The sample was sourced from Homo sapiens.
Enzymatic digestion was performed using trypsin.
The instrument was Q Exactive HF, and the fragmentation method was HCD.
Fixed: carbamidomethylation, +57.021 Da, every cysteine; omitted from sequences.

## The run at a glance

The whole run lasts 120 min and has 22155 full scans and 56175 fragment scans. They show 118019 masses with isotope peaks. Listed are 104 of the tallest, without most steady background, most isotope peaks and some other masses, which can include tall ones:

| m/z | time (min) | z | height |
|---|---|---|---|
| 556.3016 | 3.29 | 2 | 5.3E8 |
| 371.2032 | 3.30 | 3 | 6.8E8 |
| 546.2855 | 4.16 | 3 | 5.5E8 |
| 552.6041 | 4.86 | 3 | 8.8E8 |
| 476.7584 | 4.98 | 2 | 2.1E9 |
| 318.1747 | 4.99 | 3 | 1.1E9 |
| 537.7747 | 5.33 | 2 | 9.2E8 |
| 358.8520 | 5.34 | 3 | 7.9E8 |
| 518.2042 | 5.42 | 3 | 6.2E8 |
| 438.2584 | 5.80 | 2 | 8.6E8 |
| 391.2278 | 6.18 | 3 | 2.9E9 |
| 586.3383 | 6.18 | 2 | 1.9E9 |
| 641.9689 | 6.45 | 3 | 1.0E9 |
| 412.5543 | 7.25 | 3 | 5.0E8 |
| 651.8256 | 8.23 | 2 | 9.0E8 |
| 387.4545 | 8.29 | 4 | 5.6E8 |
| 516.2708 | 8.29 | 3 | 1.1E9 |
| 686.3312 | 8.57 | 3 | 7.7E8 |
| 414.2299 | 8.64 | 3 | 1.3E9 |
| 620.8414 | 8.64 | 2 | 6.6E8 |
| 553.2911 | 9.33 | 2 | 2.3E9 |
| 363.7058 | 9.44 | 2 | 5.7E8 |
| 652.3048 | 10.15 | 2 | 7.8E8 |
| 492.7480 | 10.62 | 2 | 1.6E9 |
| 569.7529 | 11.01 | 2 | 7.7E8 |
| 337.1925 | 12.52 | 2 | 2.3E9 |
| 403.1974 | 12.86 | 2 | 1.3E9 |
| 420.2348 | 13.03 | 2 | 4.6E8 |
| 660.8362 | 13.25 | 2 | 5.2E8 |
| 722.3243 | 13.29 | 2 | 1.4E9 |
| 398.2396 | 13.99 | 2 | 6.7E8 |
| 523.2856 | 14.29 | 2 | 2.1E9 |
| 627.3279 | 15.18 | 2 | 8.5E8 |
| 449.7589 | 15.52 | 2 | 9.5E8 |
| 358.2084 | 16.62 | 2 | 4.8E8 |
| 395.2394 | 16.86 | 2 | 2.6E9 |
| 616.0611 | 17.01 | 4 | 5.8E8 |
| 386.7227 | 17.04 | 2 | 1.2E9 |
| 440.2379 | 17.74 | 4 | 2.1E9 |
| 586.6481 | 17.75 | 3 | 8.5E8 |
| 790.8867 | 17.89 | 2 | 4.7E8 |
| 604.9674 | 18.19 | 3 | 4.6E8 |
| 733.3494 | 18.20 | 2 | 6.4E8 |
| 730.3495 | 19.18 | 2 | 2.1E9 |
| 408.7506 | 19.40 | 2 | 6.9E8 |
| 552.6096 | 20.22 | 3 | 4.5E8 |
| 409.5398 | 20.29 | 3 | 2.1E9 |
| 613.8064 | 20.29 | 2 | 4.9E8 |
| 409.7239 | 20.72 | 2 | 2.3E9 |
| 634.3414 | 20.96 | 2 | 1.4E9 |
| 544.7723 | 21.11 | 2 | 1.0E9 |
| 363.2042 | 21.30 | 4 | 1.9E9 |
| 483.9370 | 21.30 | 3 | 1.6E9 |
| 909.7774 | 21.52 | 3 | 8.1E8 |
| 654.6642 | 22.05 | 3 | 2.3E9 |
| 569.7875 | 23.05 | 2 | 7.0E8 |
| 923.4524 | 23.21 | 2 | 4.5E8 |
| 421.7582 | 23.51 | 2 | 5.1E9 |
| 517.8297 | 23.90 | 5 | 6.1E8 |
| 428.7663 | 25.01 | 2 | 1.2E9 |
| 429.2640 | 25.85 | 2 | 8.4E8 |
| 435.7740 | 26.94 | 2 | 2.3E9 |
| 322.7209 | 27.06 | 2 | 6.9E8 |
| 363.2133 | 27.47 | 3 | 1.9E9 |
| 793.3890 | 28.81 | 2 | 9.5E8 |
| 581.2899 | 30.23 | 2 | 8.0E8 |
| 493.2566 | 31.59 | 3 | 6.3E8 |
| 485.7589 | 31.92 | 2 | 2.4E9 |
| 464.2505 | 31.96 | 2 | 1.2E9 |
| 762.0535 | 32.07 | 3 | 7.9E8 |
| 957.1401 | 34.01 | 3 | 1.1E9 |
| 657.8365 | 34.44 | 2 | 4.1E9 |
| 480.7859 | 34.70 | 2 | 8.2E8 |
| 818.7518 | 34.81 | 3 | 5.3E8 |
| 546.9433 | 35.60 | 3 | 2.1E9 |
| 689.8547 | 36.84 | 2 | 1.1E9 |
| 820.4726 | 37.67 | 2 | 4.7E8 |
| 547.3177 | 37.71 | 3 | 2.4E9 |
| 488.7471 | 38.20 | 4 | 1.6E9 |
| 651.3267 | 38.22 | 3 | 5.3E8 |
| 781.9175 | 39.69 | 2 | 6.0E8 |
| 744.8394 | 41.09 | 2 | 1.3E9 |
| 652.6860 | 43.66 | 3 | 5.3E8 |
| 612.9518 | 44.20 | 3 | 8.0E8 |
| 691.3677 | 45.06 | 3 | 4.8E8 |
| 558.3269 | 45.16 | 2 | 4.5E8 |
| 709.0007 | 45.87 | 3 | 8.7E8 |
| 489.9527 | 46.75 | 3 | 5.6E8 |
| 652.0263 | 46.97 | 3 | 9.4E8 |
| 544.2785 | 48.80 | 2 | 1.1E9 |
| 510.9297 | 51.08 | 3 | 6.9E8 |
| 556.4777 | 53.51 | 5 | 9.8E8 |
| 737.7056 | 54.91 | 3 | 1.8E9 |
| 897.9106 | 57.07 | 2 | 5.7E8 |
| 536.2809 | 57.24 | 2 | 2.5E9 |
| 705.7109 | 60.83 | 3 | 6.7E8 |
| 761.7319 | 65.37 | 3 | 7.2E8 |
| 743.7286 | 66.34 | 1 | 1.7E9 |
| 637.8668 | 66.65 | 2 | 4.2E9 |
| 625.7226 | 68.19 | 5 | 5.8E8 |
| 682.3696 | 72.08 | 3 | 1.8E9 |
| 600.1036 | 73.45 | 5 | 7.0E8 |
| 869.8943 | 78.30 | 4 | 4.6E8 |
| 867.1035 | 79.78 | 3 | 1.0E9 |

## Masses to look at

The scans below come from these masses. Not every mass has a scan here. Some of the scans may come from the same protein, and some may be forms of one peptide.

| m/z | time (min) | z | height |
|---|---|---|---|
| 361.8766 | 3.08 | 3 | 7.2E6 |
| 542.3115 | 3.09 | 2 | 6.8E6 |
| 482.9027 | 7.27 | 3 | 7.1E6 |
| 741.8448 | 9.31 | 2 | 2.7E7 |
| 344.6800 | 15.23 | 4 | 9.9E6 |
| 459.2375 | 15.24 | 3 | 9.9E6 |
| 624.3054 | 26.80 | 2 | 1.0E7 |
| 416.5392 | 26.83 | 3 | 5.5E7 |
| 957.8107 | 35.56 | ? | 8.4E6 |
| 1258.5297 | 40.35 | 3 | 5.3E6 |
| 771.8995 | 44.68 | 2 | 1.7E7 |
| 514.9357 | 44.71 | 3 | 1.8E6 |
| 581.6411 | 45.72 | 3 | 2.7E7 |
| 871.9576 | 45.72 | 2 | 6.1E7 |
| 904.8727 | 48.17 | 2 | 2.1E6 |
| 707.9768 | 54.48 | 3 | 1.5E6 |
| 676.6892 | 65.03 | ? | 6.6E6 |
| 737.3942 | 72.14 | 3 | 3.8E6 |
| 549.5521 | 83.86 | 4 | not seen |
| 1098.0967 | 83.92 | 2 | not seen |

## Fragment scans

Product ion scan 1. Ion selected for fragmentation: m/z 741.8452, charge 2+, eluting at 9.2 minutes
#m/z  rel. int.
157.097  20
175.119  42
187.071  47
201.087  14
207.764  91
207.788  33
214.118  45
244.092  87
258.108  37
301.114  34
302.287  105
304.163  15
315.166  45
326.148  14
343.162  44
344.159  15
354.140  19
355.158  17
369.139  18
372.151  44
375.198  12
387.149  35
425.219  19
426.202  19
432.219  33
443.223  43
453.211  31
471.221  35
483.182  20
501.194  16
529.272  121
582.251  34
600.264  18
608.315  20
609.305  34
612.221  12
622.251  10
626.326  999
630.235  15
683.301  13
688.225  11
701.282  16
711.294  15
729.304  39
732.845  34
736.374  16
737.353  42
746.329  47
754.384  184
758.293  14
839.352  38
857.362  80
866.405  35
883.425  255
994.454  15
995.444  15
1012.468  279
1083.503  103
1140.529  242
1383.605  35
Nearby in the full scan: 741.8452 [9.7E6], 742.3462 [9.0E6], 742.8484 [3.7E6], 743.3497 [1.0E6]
Possible sequences: {"VGGEGAEEQPPGAER": "confident, 99%"}
From: Periaxin (PRX, Q9BXM0)
Annotation: y1 +R = 175.12, y2 +E = 304.16, y3 +A = 375.20, y4 +G = 432.22, y5 +P = 529.27, y6 +P = 626.33, y7 +Q = 754.38, y8 +E = 883.43, y9 +E = 1012.47, y10 +A = 1083.50, y11 +G = 1140.53, y14 +GGE = 1383.61, b2 +VG = 157.10, b3 +G = 214.12, b4 +E = 343.16, b6 +GA = 471.22, b7 +E = 600.26, b8 +E = 729.30, b9 +Q = 857.36, y6-H2O = 608.32, y6-NH3 = 609.31, y7-H2O = 736.37, y7-NH3 = 737.35, y8-NH3 = 866.41, y9-H2O = 994.45, y9-NH3 = 995.44, y14-H2O++ = 683.30, b6-H2O = 453.21, b7-H2O = 582.25, b8-H2O = 711.29, b9-H2O = 839.35, a4 = 315.17, a6 = 443.22, precursor-H2O++ = 732.85, int GE = 187.07, int AE = 201.09, int GGE = 244.09, int EQ = 258.11, int GGEG = 301.11, int EQP = 355.16, int EEQ-H2O = 369.14, int EEQ = 387.15

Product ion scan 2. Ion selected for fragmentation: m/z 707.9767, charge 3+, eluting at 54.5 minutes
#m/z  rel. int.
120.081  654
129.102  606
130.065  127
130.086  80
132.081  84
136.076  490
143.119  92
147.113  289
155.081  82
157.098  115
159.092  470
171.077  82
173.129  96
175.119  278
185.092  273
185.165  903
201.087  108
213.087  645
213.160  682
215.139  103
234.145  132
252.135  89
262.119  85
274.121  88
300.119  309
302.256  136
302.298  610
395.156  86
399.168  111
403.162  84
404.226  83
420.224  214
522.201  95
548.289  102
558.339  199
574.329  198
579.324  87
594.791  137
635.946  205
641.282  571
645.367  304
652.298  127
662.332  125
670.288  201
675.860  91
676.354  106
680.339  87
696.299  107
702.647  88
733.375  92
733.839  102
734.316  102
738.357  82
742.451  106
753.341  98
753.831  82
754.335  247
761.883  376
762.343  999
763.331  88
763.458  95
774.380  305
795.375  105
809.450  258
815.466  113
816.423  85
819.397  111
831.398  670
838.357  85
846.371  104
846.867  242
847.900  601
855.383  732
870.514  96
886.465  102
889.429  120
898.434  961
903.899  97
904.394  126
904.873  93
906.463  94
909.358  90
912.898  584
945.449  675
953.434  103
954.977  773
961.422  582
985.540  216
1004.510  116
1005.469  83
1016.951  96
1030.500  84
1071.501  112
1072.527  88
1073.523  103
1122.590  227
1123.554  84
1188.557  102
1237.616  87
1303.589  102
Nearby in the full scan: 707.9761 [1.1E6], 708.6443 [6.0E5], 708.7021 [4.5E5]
Possible sequences: {"[+42.0106]-ASPDWGYDDKNGPEQWSK": "confident, 99%"}
From: Carbonic anhydrase 1 (CA1, P00915)
Annotation: y1 +K = 147.11, y2 +S = 234.15, y3 +W = 420.22, y4 +Q = 548.29, y6 +PE = 774.38, y7 +G = 831.40, y8 +N = 945.45, y9 +K = 1073.52, y10 +D = 1188.56, y10++ = 594.79, y11 +D = 1303.59, y11++ = 652.30, y12++ +Y = 733.84, y13++ +G = 762.34, y14++ +W = 855.38, y15++ +D = 912.90, y16++ +P = 961.42, y16+++ = 641.28, b2 +[+42.0106]-AS = 201.09, y1-H2O = 129.10, y1-NH3 = 130.09, y13-H2O++ = 753.34, y13-NH3++ = 753.83, y14-H2O++ = 846.37, y14-NH3++ = 846.87, y15-H2O++ = 903.90, y15-NH3++ = 904.39, b4-H2O = 395.16, int SPD = 300.12, int PDW = 399.17, int DWGY = 522.20, Imm-Y = 136.08, Imm-W = 159.09

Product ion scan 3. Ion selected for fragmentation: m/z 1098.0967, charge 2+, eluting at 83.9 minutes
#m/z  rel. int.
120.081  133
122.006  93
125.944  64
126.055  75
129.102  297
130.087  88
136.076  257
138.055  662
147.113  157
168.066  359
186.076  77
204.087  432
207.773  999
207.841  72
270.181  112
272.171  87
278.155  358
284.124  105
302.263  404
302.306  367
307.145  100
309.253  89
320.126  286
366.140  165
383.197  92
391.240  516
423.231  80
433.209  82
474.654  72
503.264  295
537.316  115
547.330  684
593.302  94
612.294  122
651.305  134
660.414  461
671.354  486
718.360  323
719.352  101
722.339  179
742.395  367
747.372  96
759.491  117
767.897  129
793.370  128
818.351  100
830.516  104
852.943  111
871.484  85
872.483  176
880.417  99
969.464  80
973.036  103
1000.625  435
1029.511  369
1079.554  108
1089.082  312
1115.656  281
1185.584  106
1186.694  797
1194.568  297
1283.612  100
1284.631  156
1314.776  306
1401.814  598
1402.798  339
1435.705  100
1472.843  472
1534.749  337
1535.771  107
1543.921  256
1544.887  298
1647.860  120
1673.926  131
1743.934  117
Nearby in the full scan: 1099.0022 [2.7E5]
Possible sequences: {"YSSLAEAASKADGLAVIGVLMK via the M+1 peak": "confident, 99%"}
From: Carbonic anhydrase 1 (CA1, P00915)
Annotation: y1 +K = 147.11, y2 +M = 278.16, y3 +L = 391.24, y5 +GV = 547.33, y6 +I = 660.41, y7 +V = 759.49, y8 +A = 830.52, y10 +GL = 1000.63, y11 +D = 1115.66, y12 +A = 1186.69, y13 +K = 1314.78, y14 +S = 1401.81, y15 +A = 1472.84, y18 +AEA = 1743.93, y18++ = 872.48, b6 = 651.31, b7 +A = 722.34, b8 +A = 793.37, b9 +S = 880.42, b11 +KA = 1079.55, b12 +D = 1194.57, b15 +GLA = 1435.71, b15++ = 718.36, b16 +V = 1534.75, b16++ = 767.90, b17 +I = 1647.86, b18++ +G = 852.94, y1-H2O = 129.10, y1-NH3 = 130.09, b3-H2O = 320.13, b4-H2O = 433.21, precursor-NH3++ = 1089.08, int VIG = 270.18, Imm-Y = 136.08

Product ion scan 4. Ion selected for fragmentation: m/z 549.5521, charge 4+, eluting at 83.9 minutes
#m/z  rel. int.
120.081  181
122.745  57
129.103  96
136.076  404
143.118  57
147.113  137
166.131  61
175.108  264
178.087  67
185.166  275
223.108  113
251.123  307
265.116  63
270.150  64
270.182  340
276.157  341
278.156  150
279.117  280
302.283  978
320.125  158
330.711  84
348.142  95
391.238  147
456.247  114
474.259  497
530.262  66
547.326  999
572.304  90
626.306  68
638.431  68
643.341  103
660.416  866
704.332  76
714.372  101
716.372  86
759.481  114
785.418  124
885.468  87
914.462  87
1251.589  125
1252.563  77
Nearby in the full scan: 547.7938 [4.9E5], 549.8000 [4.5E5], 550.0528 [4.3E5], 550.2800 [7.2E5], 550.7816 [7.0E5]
Possible sequences: {"YSSLAEAASKADGLAVIGVLMK via the M+1 peak": "fairly confident, 90%"}
From: Carbonic anhydrase 1 (CA1, P00915)
Annotation: y1 +K = 147.11, y2 +M = 278.16, y3 +L = 391.24, y5 +GV = 547.33, y6 +I = 660.42, y6++ = 330.71, y7 +V = 759.48, b13 = 1251.59, b13++ = 626.31, y1-H2O = 129.10, b3-H2O = 320.13, b7-H2O = 704.33, a2 = 223.11, int VIG = 270.18, Imm-Y = 136.08

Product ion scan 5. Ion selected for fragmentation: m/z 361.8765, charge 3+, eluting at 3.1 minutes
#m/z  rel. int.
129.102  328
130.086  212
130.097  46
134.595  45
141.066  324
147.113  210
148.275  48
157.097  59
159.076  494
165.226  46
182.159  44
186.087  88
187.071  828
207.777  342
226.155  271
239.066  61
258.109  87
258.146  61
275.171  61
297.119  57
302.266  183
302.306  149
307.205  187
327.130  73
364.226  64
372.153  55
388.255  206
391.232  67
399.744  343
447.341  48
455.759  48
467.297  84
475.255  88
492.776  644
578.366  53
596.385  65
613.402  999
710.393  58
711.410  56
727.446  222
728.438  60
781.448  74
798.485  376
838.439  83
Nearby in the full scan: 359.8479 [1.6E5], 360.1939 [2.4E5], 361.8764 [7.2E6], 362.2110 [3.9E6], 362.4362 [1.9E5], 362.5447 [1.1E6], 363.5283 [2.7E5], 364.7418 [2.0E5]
Possible sequences: {"VGEANPKLQK": "confident, 99%"}
From: Carbonic anhydrase 1 (CA1, P00915)
Annotation: y1 +K = 147.11, y2 +Q = 275.17, y3 +L = 388.26, y5 +PK = 613.40, y5++ = 307.21, y6 +N = 727.45, y6++ = 364.23, y7 +A = 798.49, y7++ = 399.74, y9++ +GE = 492.78, b2 +VG = 157.10, y1-NH3 = 130.09, y7-NH3++ = 391.23, a2 = 129.10, a3 = 258.15, int GE-CO = 159.08, int AN = 186.09, int GE = 187.07, int PK = 226.16, int GEA = 258.11, int GEAN = 372.15, int PKLQ = 467.30

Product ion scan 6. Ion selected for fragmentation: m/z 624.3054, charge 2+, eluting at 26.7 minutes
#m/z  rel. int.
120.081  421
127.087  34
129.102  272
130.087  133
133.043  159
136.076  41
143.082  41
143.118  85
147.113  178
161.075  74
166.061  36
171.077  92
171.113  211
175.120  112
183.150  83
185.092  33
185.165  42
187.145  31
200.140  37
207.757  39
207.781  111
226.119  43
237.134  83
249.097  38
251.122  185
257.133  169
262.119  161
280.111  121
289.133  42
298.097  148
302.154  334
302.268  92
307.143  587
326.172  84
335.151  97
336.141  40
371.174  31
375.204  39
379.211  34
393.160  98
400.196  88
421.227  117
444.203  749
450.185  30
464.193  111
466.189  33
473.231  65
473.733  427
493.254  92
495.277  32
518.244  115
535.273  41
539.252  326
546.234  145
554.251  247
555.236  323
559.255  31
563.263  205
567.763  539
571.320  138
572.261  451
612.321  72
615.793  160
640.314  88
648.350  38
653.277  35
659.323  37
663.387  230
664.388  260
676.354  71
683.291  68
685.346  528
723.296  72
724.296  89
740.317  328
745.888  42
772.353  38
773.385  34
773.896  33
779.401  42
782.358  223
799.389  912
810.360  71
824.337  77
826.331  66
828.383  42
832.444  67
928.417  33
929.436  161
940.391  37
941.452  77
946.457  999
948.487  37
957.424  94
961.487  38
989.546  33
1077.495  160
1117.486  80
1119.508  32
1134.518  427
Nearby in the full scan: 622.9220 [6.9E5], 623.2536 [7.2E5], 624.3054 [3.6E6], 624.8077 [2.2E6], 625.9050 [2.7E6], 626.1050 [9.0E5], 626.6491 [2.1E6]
Possible sequences: {"LGMFNIQHCK": "confident, 99%"}
From: Alpha-1-antitrypsin (SERPINA1, P01009)
Annotation: y1 +K = 147.11, y2 +C = 307.14, y3 +H = 444.20, y4 +Q = 572.26, y5 +I = 685.35, y6 +N = 799.39, y6++ = 400.20, y7 +F = 946.46, y7++ = 473.73, y8 +M = 1077.50, y8++ = 539.25, y9 +G = 1134.52, y9++ = 567.76, b2 +LG = 171.11, b3 +M = 302.15, b5 +FN = 563.26, b6 +I = 676.35, y1-H2O = 129.10, y1-NH3 = 130.09, y2-H2O = 289.13, y4-H2O = 554.25, y4-NH3 = 555.24, y6-NH3 = 782.36, y7-NH3 = 929.44, y9-NH3 = 1117.49, y9-NH3++ = 559.26, b5-NH3 = 546.23, b6-NH3 = 659.32, a2 = 143.12, a5 = 535.27, a6 = 648.35, precursor-NH3++ = 615.79, int FN = 262.12, int HC = 298.10, int FNI = 375.20, int IQH = 379.21, int MFN = 393.16, int NIQH = 493.25, Imm-F = 120.08, Imm-C(cam) = 133.04

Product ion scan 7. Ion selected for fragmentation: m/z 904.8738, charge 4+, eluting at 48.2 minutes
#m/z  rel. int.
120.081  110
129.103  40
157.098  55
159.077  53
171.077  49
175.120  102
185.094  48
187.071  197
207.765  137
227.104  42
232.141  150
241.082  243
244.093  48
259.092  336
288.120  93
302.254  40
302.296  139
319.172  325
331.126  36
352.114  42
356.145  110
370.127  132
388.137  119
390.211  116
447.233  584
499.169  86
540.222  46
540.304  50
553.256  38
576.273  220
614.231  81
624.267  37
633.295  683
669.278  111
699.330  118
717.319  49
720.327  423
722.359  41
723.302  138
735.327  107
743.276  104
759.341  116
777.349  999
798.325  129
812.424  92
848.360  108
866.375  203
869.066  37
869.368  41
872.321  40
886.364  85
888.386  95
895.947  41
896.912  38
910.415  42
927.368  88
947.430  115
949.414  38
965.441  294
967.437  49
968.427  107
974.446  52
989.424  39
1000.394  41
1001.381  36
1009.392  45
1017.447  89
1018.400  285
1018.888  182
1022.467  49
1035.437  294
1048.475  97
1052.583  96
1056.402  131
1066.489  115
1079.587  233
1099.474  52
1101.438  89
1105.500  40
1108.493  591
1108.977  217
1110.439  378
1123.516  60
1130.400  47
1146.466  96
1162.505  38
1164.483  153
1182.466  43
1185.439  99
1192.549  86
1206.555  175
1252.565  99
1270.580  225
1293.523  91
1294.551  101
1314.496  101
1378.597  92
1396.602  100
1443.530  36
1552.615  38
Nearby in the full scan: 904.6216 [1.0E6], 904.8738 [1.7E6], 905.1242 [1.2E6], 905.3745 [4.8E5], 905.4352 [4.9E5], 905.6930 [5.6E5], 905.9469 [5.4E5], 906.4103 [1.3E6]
Possible sequences: {"VGFSQSEMVTGEGSPSPEEEEEEEEEGSGEGASGR via the M+1 peak": "confident, 99%"}
From: Periaxin (PRX, Q9BXM0)
Annotation: y1 +R = 175.12, y2 +G = 232.14, y3 +S = 319.17, y4 +A = 390.21, y5 +G = 447.23, y6 +E = 576.27, y7 +G = 633.30, y8 +S = 720.33, y9 +G = 777.35, y11 +EE = 1035.44, y12 +E = 1164.48, y13 +E = 1293.52, y19++ = 1018.40, y21++ +PS = 1110.44, y23++ +GS = 1182.47, b2 +VG = 157.10, b7 = 735.33, b8 +M = 866.38, b9 +V = 965.44, b10 +T = 1066.49, b11 +G = 1123.52, b12 +E = 1252.57, b14 +GS = 1396.60, y9-H2O = 759.34, y10-H2O = 888.39, y12-H2O = 1146.47, y19-H2O++ = 1009.39, y21-H2O++ = 1101.44, b7-H2O = 717.32, b8-H2O = 848.36, b9-H2O = 947.43, b10-H2O = 1048.48, b11-H2O = 1105.50, b14-H2O = 1378.60, a2 = 129.10, int TG = 159.08, int SP = 185.09, int GE = 187.07, int PE = 227.10, int EE-H2O = 241.08, int GEG = 244.09, int EE = 259.09, int TGE = 288.12, int GEGS = 331.13, int PEE = 356.15, int EEE-H2O = 370.13, int EEE = 388.14, int PEEEE = 614.23, int PSPEEE = 669.28, int PEEEEE = 743.28, Imm-F = 120.08

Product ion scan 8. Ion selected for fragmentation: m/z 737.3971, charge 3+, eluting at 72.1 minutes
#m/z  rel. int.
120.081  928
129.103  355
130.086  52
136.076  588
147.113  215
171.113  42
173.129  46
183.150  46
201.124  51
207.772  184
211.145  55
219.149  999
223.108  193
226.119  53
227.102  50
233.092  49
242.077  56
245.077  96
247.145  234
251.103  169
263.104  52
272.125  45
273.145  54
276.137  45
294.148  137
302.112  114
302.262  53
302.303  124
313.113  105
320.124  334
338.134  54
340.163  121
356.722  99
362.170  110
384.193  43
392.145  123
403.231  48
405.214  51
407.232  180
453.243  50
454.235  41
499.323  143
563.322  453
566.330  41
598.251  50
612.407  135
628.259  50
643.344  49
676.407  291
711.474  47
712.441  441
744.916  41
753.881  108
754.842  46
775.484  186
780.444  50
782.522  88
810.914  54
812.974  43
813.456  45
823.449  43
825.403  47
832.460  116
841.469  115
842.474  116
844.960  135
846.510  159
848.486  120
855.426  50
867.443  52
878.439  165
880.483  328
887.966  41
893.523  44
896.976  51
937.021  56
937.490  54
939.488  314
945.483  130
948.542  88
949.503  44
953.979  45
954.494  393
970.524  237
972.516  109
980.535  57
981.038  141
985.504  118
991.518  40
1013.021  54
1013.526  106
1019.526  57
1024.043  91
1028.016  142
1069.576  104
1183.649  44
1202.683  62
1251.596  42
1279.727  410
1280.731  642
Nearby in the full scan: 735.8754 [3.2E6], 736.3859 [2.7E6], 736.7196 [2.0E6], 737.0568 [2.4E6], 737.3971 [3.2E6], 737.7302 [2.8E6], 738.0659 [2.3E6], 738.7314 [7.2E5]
Possible sequences: {"YSSLAEAASKADGLAVIGVLM[+15.9949]K": "confident, 99%"}
From: Carbonic anhydrase 1 (CA1, P00915)
Annotation: y1 +K = 147.11, y2 +M[+15.9949] = 294.15, y3 +L = 407.23, y5 +GV = 563.32, y6 +I = 676.41, y7 +V = 775.48, y8 +A = 846.51, y11++ +DGL = 566.33, y12 +A = 1202.68, y15++ +ASK = 744.92, y16++ +A = 780.44, y17++ +E = 844.96, y18++ +A = 880.48, y19++ +L = 937.02, y20++ +S = 980.54, y21++ +S = 1024.04, b2 +YS = 251.10, b3 +S = 338.13, b13 = 1251.60, y1-H2O = 129.10, y1-NH3 = 130.09, y2-H2O = 276.14, y5-CH4SO = 499.32, y6-CH4SO = 612.41, y7-CH4SO = 711.47, y18-CH4SO++ = 848.49, y20-CH4SO++ = 948.54, b2-H2O = 233.09, b3-H2O = 320.12, a2 = 223.11, int AEA = 272.13, Imm-Y = 136.08

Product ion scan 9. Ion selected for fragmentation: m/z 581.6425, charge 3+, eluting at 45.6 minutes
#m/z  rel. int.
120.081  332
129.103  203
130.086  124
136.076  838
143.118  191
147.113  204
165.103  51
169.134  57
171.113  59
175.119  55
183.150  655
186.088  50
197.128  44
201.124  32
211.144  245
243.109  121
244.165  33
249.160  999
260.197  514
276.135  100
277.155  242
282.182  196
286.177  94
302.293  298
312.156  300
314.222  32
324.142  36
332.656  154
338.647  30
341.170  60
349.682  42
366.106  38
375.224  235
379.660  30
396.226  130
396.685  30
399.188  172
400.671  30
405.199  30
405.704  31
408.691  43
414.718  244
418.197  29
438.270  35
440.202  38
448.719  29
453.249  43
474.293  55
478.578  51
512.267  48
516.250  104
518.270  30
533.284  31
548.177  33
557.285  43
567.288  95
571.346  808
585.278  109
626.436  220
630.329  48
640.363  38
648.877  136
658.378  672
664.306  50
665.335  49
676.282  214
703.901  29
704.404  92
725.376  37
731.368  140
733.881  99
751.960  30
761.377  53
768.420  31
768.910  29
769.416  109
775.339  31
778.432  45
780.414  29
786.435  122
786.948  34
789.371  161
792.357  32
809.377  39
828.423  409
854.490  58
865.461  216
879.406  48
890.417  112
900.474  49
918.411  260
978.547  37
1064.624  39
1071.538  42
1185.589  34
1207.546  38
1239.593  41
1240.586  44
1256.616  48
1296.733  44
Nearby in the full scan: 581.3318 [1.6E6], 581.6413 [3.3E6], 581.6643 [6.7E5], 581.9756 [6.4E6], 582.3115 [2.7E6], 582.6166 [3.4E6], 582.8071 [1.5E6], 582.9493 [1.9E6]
Possible sequences: {"LYPIANGNNQSPVDIK": "confident, 99%"}
From: Carbonic anhydrase 1 (CA1, P00915)
Annotation: y1 +K = 147.11, y2 +I = 260.20, y3 +D = 375.22, y4 +V = 474.29, y5 +P = 571.35, y5++ = 286.18, y6 +S = 658.38, y7 +Q = 786.44, y8 +N = 900.47, y10 +GN = 1071.54, y11 +N = 1185.59, y12 +A = 1256.62, y14++ +PI = 733.88, b2 +LY = 277.16, y1-H2O = 129.10, y1-NH3 = 130.09, y6-H2O = 640.36, y7-H2O = 768.42, y7-NH3 = 769.42, y12-NH3 = 1239.59, y14-NH3++ = 725.38, a2 = 249.16, int PV-CO = 169.13, int PI-CO = 183.15, int AN = 186.09, int PV = 197.13, int PI = 211.14, int NQ = 243.11, int PIA = 282.18, int PVD = 312.16, int PIAN = 396.23, int SPVD = 399.19, int PIANG = 453.25, int PIANGN = 567.29, Imm-Y = 136.08, y12-NH3 isotope = 1240.59

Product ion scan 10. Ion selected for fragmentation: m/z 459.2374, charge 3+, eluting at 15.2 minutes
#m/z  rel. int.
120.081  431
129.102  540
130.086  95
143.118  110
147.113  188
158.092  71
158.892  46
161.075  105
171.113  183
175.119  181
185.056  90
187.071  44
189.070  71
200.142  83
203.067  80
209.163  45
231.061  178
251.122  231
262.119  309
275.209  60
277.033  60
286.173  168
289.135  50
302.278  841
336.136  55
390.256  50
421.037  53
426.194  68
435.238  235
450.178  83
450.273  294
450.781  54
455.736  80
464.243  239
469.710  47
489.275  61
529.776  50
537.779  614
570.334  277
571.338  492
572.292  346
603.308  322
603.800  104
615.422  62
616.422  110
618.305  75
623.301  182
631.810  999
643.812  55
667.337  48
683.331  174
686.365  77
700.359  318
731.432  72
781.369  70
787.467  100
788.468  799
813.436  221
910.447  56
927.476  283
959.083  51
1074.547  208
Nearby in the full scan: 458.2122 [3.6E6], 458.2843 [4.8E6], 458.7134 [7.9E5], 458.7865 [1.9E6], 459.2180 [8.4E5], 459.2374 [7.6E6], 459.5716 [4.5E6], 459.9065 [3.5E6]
Relative to scan 6, the neutral mass is about 128.09 Da heavier. The peaks in common include that scan's b2 and y1. Moved by the same mass: scan 6's y2 to 435.24 (y3 here), y3 to 572.29 (y4 here), y4 to 700.36 (y5 here), y5 to 813.44 (y6 here), y6 to 927.48 (y7 here).
Possible sequences: {"LGMFNIQHCKK": "confident, 99%"}
From: Alpha-1-antitrypsin (SERPINA1, P01009)
Annotation: y1 +K = 147.11, y2 +K = 275.21, y3 +C = 435.24, y4 +H = 572.29, y5 +Q = 700.36, y6 +I = 813.44, y7 +N = 927.48, y7++ = 464.24, y8 +F = 1074.55, y8++ = 537.78, y9++ +M = 603.31, y10++ +G = 631.81, b2 +LG = 171.11, y1-H2O = 129.10, y1-NH3 = 130.09, y5-NH3 = 683.33, y7-NH3 = 910.45, y7-NH3++ = 455.74, y10-NH3++ = 623.30, a2 = 143.12, int GM-CO = 161.08, int GM = 189.07, int FN = 262.12, int CK = 289.14, int GMF = 336.14, int HCK = 426.19, int GMFN = 450.18, Imm-F = 120.08

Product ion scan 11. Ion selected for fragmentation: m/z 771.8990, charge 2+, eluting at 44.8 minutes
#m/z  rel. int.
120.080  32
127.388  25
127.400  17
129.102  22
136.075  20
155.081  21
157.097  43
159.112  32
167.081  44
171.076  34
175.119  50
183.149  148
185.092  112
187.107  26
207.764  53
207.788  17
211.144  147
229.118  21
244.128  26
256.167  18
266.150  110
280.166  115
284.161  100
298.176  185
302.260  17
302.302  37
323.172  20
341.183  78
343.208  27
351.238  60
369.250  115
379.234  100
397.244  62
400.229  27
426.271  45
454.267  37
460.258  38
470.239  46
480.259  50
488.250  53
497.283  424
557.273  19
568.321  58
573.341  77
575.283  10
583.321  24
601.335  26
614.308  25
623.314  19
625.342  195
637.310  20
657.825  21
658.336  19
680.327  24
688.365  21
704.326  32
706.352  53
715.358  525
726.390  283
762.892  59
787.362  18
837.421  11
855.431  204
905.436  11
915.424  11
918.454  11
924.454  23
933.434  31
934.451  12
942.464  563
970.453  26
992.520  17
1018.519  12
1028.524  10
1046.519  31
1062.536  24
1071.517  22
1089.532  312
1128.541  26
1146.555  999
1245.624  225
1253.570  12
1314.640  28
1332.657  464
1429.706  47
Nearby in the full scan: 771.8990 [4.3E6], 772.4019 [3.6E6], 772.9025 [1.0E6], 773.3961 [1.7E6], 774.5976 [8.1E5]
Possible sequences: {"LPSVGFSETGAPGPAR": "confident, 99%"}
From: Periaxin (PRX, Q9BXM0)
Annotation: y1 +R = 175.12, y3 +PA = 343.21, y4 +G = 400.23, y5 +P = 497.28, y6 +A = 568.32, y7 +G = 625.34, y8 +T = 726.39, y9 +E = 855.43, y10 +S = 942.46, y11 +F = 1089.53, y12 +G = 1146.56, y13 +V = 1245.62, y13++ = 623.31, y14 +S = 1332.66, y15 +P = 1429.71, y15++ = 715.36, b2 +LP = 211.14, b3 +S = 298.18, b4 +V = 397.24, b5 +G = 454.27, b6 +F = 601.34, b7 +S = 688.37, b9 +ET = 918.45, b11 +GA = 1046.52, y5-NH3 = 480.26, y9-H2O = 837.42, y10-H2O = 924.45, y11-H2O = 1071.52, y12-H2O = 1128.54, y13-H2O++ = 614.31, y14-H2O = 1314.64, y14-H2O++ = 657.83, y15-H2O++ = 706.35, b3-H2O = 280.17, b4-H2O = 379.23, b6-H2O = 583.32, a2 = 183.15, a4 = 369.25, a5 = 426.27, a6 = 573.34, a11 = 1018.52, precursor-H2O++ = 762.89, int VG-CO = 129.10, int PG = 155.08, int VG = 157.10, int SV-CO = 159.11, int PS-H2O = 167.08, int PS = 185.09, int SV = 187.11, int SVG = 244.13, int PSV-H2O = 266.15, int PSV = 284.16, int APGP = 323.17, int PSVG = 341.18, int PSVGF = 488.25, int PSVGFS = 575.28, Imm-F = 120.08

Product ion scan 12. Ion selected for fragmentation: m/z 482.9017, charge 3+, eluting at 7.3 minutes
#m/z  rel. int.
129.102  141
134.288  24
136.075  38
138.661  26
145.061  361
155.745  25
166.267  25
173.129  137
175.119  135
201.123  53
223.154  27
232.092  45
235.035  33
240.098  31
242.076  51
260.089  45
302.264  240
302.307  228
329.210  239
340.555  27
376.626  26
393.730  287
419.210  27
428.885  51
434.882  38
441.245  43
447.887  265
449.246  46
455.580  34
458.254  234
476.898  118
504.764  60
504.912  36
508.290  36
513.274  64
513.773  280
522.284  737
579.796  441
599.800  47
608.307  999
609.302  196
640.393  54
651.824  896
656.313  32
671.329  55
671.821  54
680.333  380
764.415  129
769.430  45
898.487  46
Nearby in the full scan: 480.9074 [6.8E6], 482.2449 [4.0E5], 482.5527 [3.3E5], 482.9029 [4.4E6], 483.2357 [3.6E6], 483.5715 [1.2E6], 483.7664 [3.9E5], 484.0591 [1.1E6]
Possible sequences: {"SGSGDQEEGGLRVR": "confident, 99%"}
From: Periaxin (PRX, Q9BXM0)
Annotation: y1 +R = 175.12, y6++ = 329.21, y7++ +E = 393.73, y8++ +E = 458.25, y9++ +Q = 522.28, y10++ +D = 579.80, y11++ +G = 608.31, y12++ +S = 651.82, y12+++ = 434.88, y13++ +G = 680.33, b2 +SG = 145.06, b3 +S = 232.09, y6-NH3 = 640.39, y7-NH3 = 769.43, y8-H2O++ = 449.25, y9-H2O++ = 513.27, y9-NH3++ = 513.77, y11-NH3++ = 599.80, y13-H2O++ = 671.33, y13-NH3++ = 671.82, precursor-H2O+++ = 476.90, int SGD-H2O = 242.08, int SGD = 260.09

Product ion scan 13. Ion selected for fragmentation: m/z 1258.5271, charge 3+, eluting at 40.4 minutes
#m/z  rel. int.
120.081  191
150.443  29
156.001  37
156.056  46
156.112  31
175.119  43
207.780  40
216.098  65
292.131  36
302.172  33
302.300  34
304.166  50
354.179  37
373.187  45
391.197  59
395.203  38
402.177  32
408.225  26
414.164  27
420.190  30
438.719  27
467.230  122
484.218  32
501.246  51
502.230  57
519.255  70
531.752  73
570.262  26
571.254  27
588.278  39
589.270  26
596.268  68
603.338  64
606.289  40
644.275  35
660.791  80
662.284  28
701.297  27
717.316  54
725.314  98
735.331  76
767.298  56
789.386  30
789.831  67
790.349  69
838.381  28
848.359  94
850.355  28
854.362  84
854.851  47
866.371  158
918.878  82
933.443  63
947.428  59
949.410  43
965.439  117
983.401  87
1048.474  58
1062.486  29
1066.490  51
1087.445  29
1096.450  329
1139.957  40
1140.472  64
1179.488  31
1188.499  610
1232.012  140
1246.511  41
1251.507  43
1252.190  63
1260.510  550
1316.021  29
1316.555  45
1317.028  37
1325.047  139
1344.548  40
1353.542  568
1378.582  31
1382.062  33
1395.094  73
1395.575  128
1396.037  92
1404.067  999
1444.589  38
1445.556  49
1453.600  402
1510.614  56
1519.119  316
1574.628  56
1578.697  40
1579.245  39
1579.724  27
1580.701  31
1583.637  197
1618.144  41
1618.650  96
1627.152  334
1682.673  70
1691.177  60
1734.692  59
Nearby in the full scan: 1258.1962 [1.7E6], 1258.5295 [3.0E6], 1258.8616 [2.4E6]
Possible sequences: {"VGFSQSEMVTGEGSPSPEEEEEEEEEGSGEGASGRR via the M+2 peak": "confident, 98%"}
From: Periaxin (PRX, Q9BXM0)
Annotation: y1 +R = 175.12, y6 = 603.34, y6++ = 302.17, y8 +GE = 789.39, y8++ = 395.20, y9++ +S = 438.72, y10 +G = 933.44, y10++ = 467.23, y11 +E = 1062.49, y11++ = 531.75, y12++ +E = 596.27, y13++ +E = 660.79, y14++ +E = 725.31, y15++ +E = 789.83, y16++ +E = 854.36, y17++ +E = 918.88, y18++ +E = 983.40, y20++ +PE = 1096.45, y21++ +S = 1139.96, y22++ +P = 1188.50, y23++ +S = 1232.01, y24++ +G = 1260.51, y25++ +E = 1325.05, y26++ +G = 1353.54, y27++ +T = 1404.07, y28++ +V = 1453.60, y29++ +M = 1519.12, y30++ +E = 1583.64, y31++ +S = 1627.15, y32++ +Q = 1691.18, y33++ +S = 1734.69, b3 +VGF = 304.17, b4 +S = 391.20, b5 +Q = 519.26, b6 +S = 606.29, b7 +E = 735.33, b8 +M = 866.37, b9 +V = 965.44, b10 +T = 1066.49, b16 = 1580.70, y20-H2O++ = 1087.45, y22-H2O++ = 1179.49, y24-H2O++ = 1251.51, y25-H2O++ = 1316.02, y26-H2O++ = 1344.55, y27-H2O++ = 1395.09, y27-NH3++ = 1395.58, y28-H2O++ = 1444.59, y29-NH3++ = 1510.61, y30-H2O++ = 1574.63, y31-H2O++ = 1618.14, y31-NH3++ = 1618.65, y32-NH3++ = 1682.67, b4-H2O = 373.19, b5-H2O = 501.25, b5-NH3 = 502.23, b6-H2O = 588.28, b6-NH3 = 589.27, b7-H2O = 717.32, b8-H2O = 848.36, b9-H2O = 947.43, b10-H2O = 1048.47, b14-H2O = 1378.58, a8 = 838.38, precursor-NH3+++ = 1252.19, int SQ = 216.10, int GFS = 292.13, int GFSQ = 420.19, Imm-F = 120.08

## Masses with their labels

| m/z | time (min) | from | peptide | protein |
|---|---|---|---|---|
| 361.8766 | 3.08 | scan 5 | VGEANPKLQK | CA1 |
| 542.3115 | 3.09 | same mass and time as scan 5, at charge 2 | VGEANPKLQK | CA1 |
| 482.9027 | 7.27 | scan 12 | SGSGDQEEGGLRVR | PRX |
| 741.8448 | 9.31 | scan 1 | VGGEGAEEQPPGAER | PRX |
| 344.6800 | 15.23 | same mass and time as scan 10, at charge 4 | LGMFNIQHCKK | SERPINA1 |
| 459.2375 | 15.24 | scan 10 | LGMFNIQHCKK | SERPINA1 |
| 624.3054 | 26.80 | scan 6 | LGMFNIQHCK | SERPINA1 |
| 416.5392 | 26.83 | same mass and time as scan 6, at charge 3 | LGMFNIQHCK | SERPINA1 |
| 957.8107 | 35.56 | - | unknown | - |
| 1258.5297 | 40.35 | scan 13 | VGFSQSEMVTGEGSPSPEEEEEEEEEGSGEGASGRR via the M+2 peak | PRX |
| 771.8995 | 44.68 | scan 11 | LPSVGFSETGAPGPAR | PRX |
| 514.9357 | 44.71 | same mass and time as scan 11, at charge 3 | LPSVGFSETGAPGPAR | PRX |
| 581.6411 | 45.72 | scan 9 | LYPIANGNNQSPVDIK | CA1 |
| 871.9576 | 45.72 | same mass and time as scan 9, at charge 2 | LYPIANGNNQSPVDIK | CA1 |
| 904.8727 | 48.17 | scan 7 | VGFSQSEMVTGEGSPSPEEEEEEEEEGSGEGASGR via the M+1 peak | PRX |
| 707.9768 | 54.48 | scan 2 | [+42.0106]-ASPDWGYDDKNGPEQWSK | CA1 |
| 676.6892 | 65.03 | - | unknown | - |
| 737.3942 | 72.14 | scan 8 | YSSLAEAASKADGLAVIGVLM[+15.9949]K | CA1 |
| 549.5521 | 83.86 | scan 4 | YSSLAEAASKADGLAVIGVLMK via the M+1 peak | CA1 |
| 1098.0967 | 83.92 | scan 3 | YSSLAEAASKADGLAVIGVLMK via the M+1 peak | CA1 |

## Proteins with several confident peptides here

- Scans 1, 7, 11, 12 and 13: 5 peptides of Periaxin (PRX, Q9BXM0). These scans cover residues 1256-1270, 1336-1371 and 1423-1452 of its 1461 residues.
- Scans 2, 3, 4, 5, 8 and 9: 4 peptides of Carbonic anhydrase 1 (CA1, P00915). These scans cover residues 2-35 and 129-160 of its 261 residues.
- Scans 6 and 10: 2 peptides of Alpha-1-antitrypsin (SERPINA1, P01009). These scans cover residues 248-258 of its 418 residues.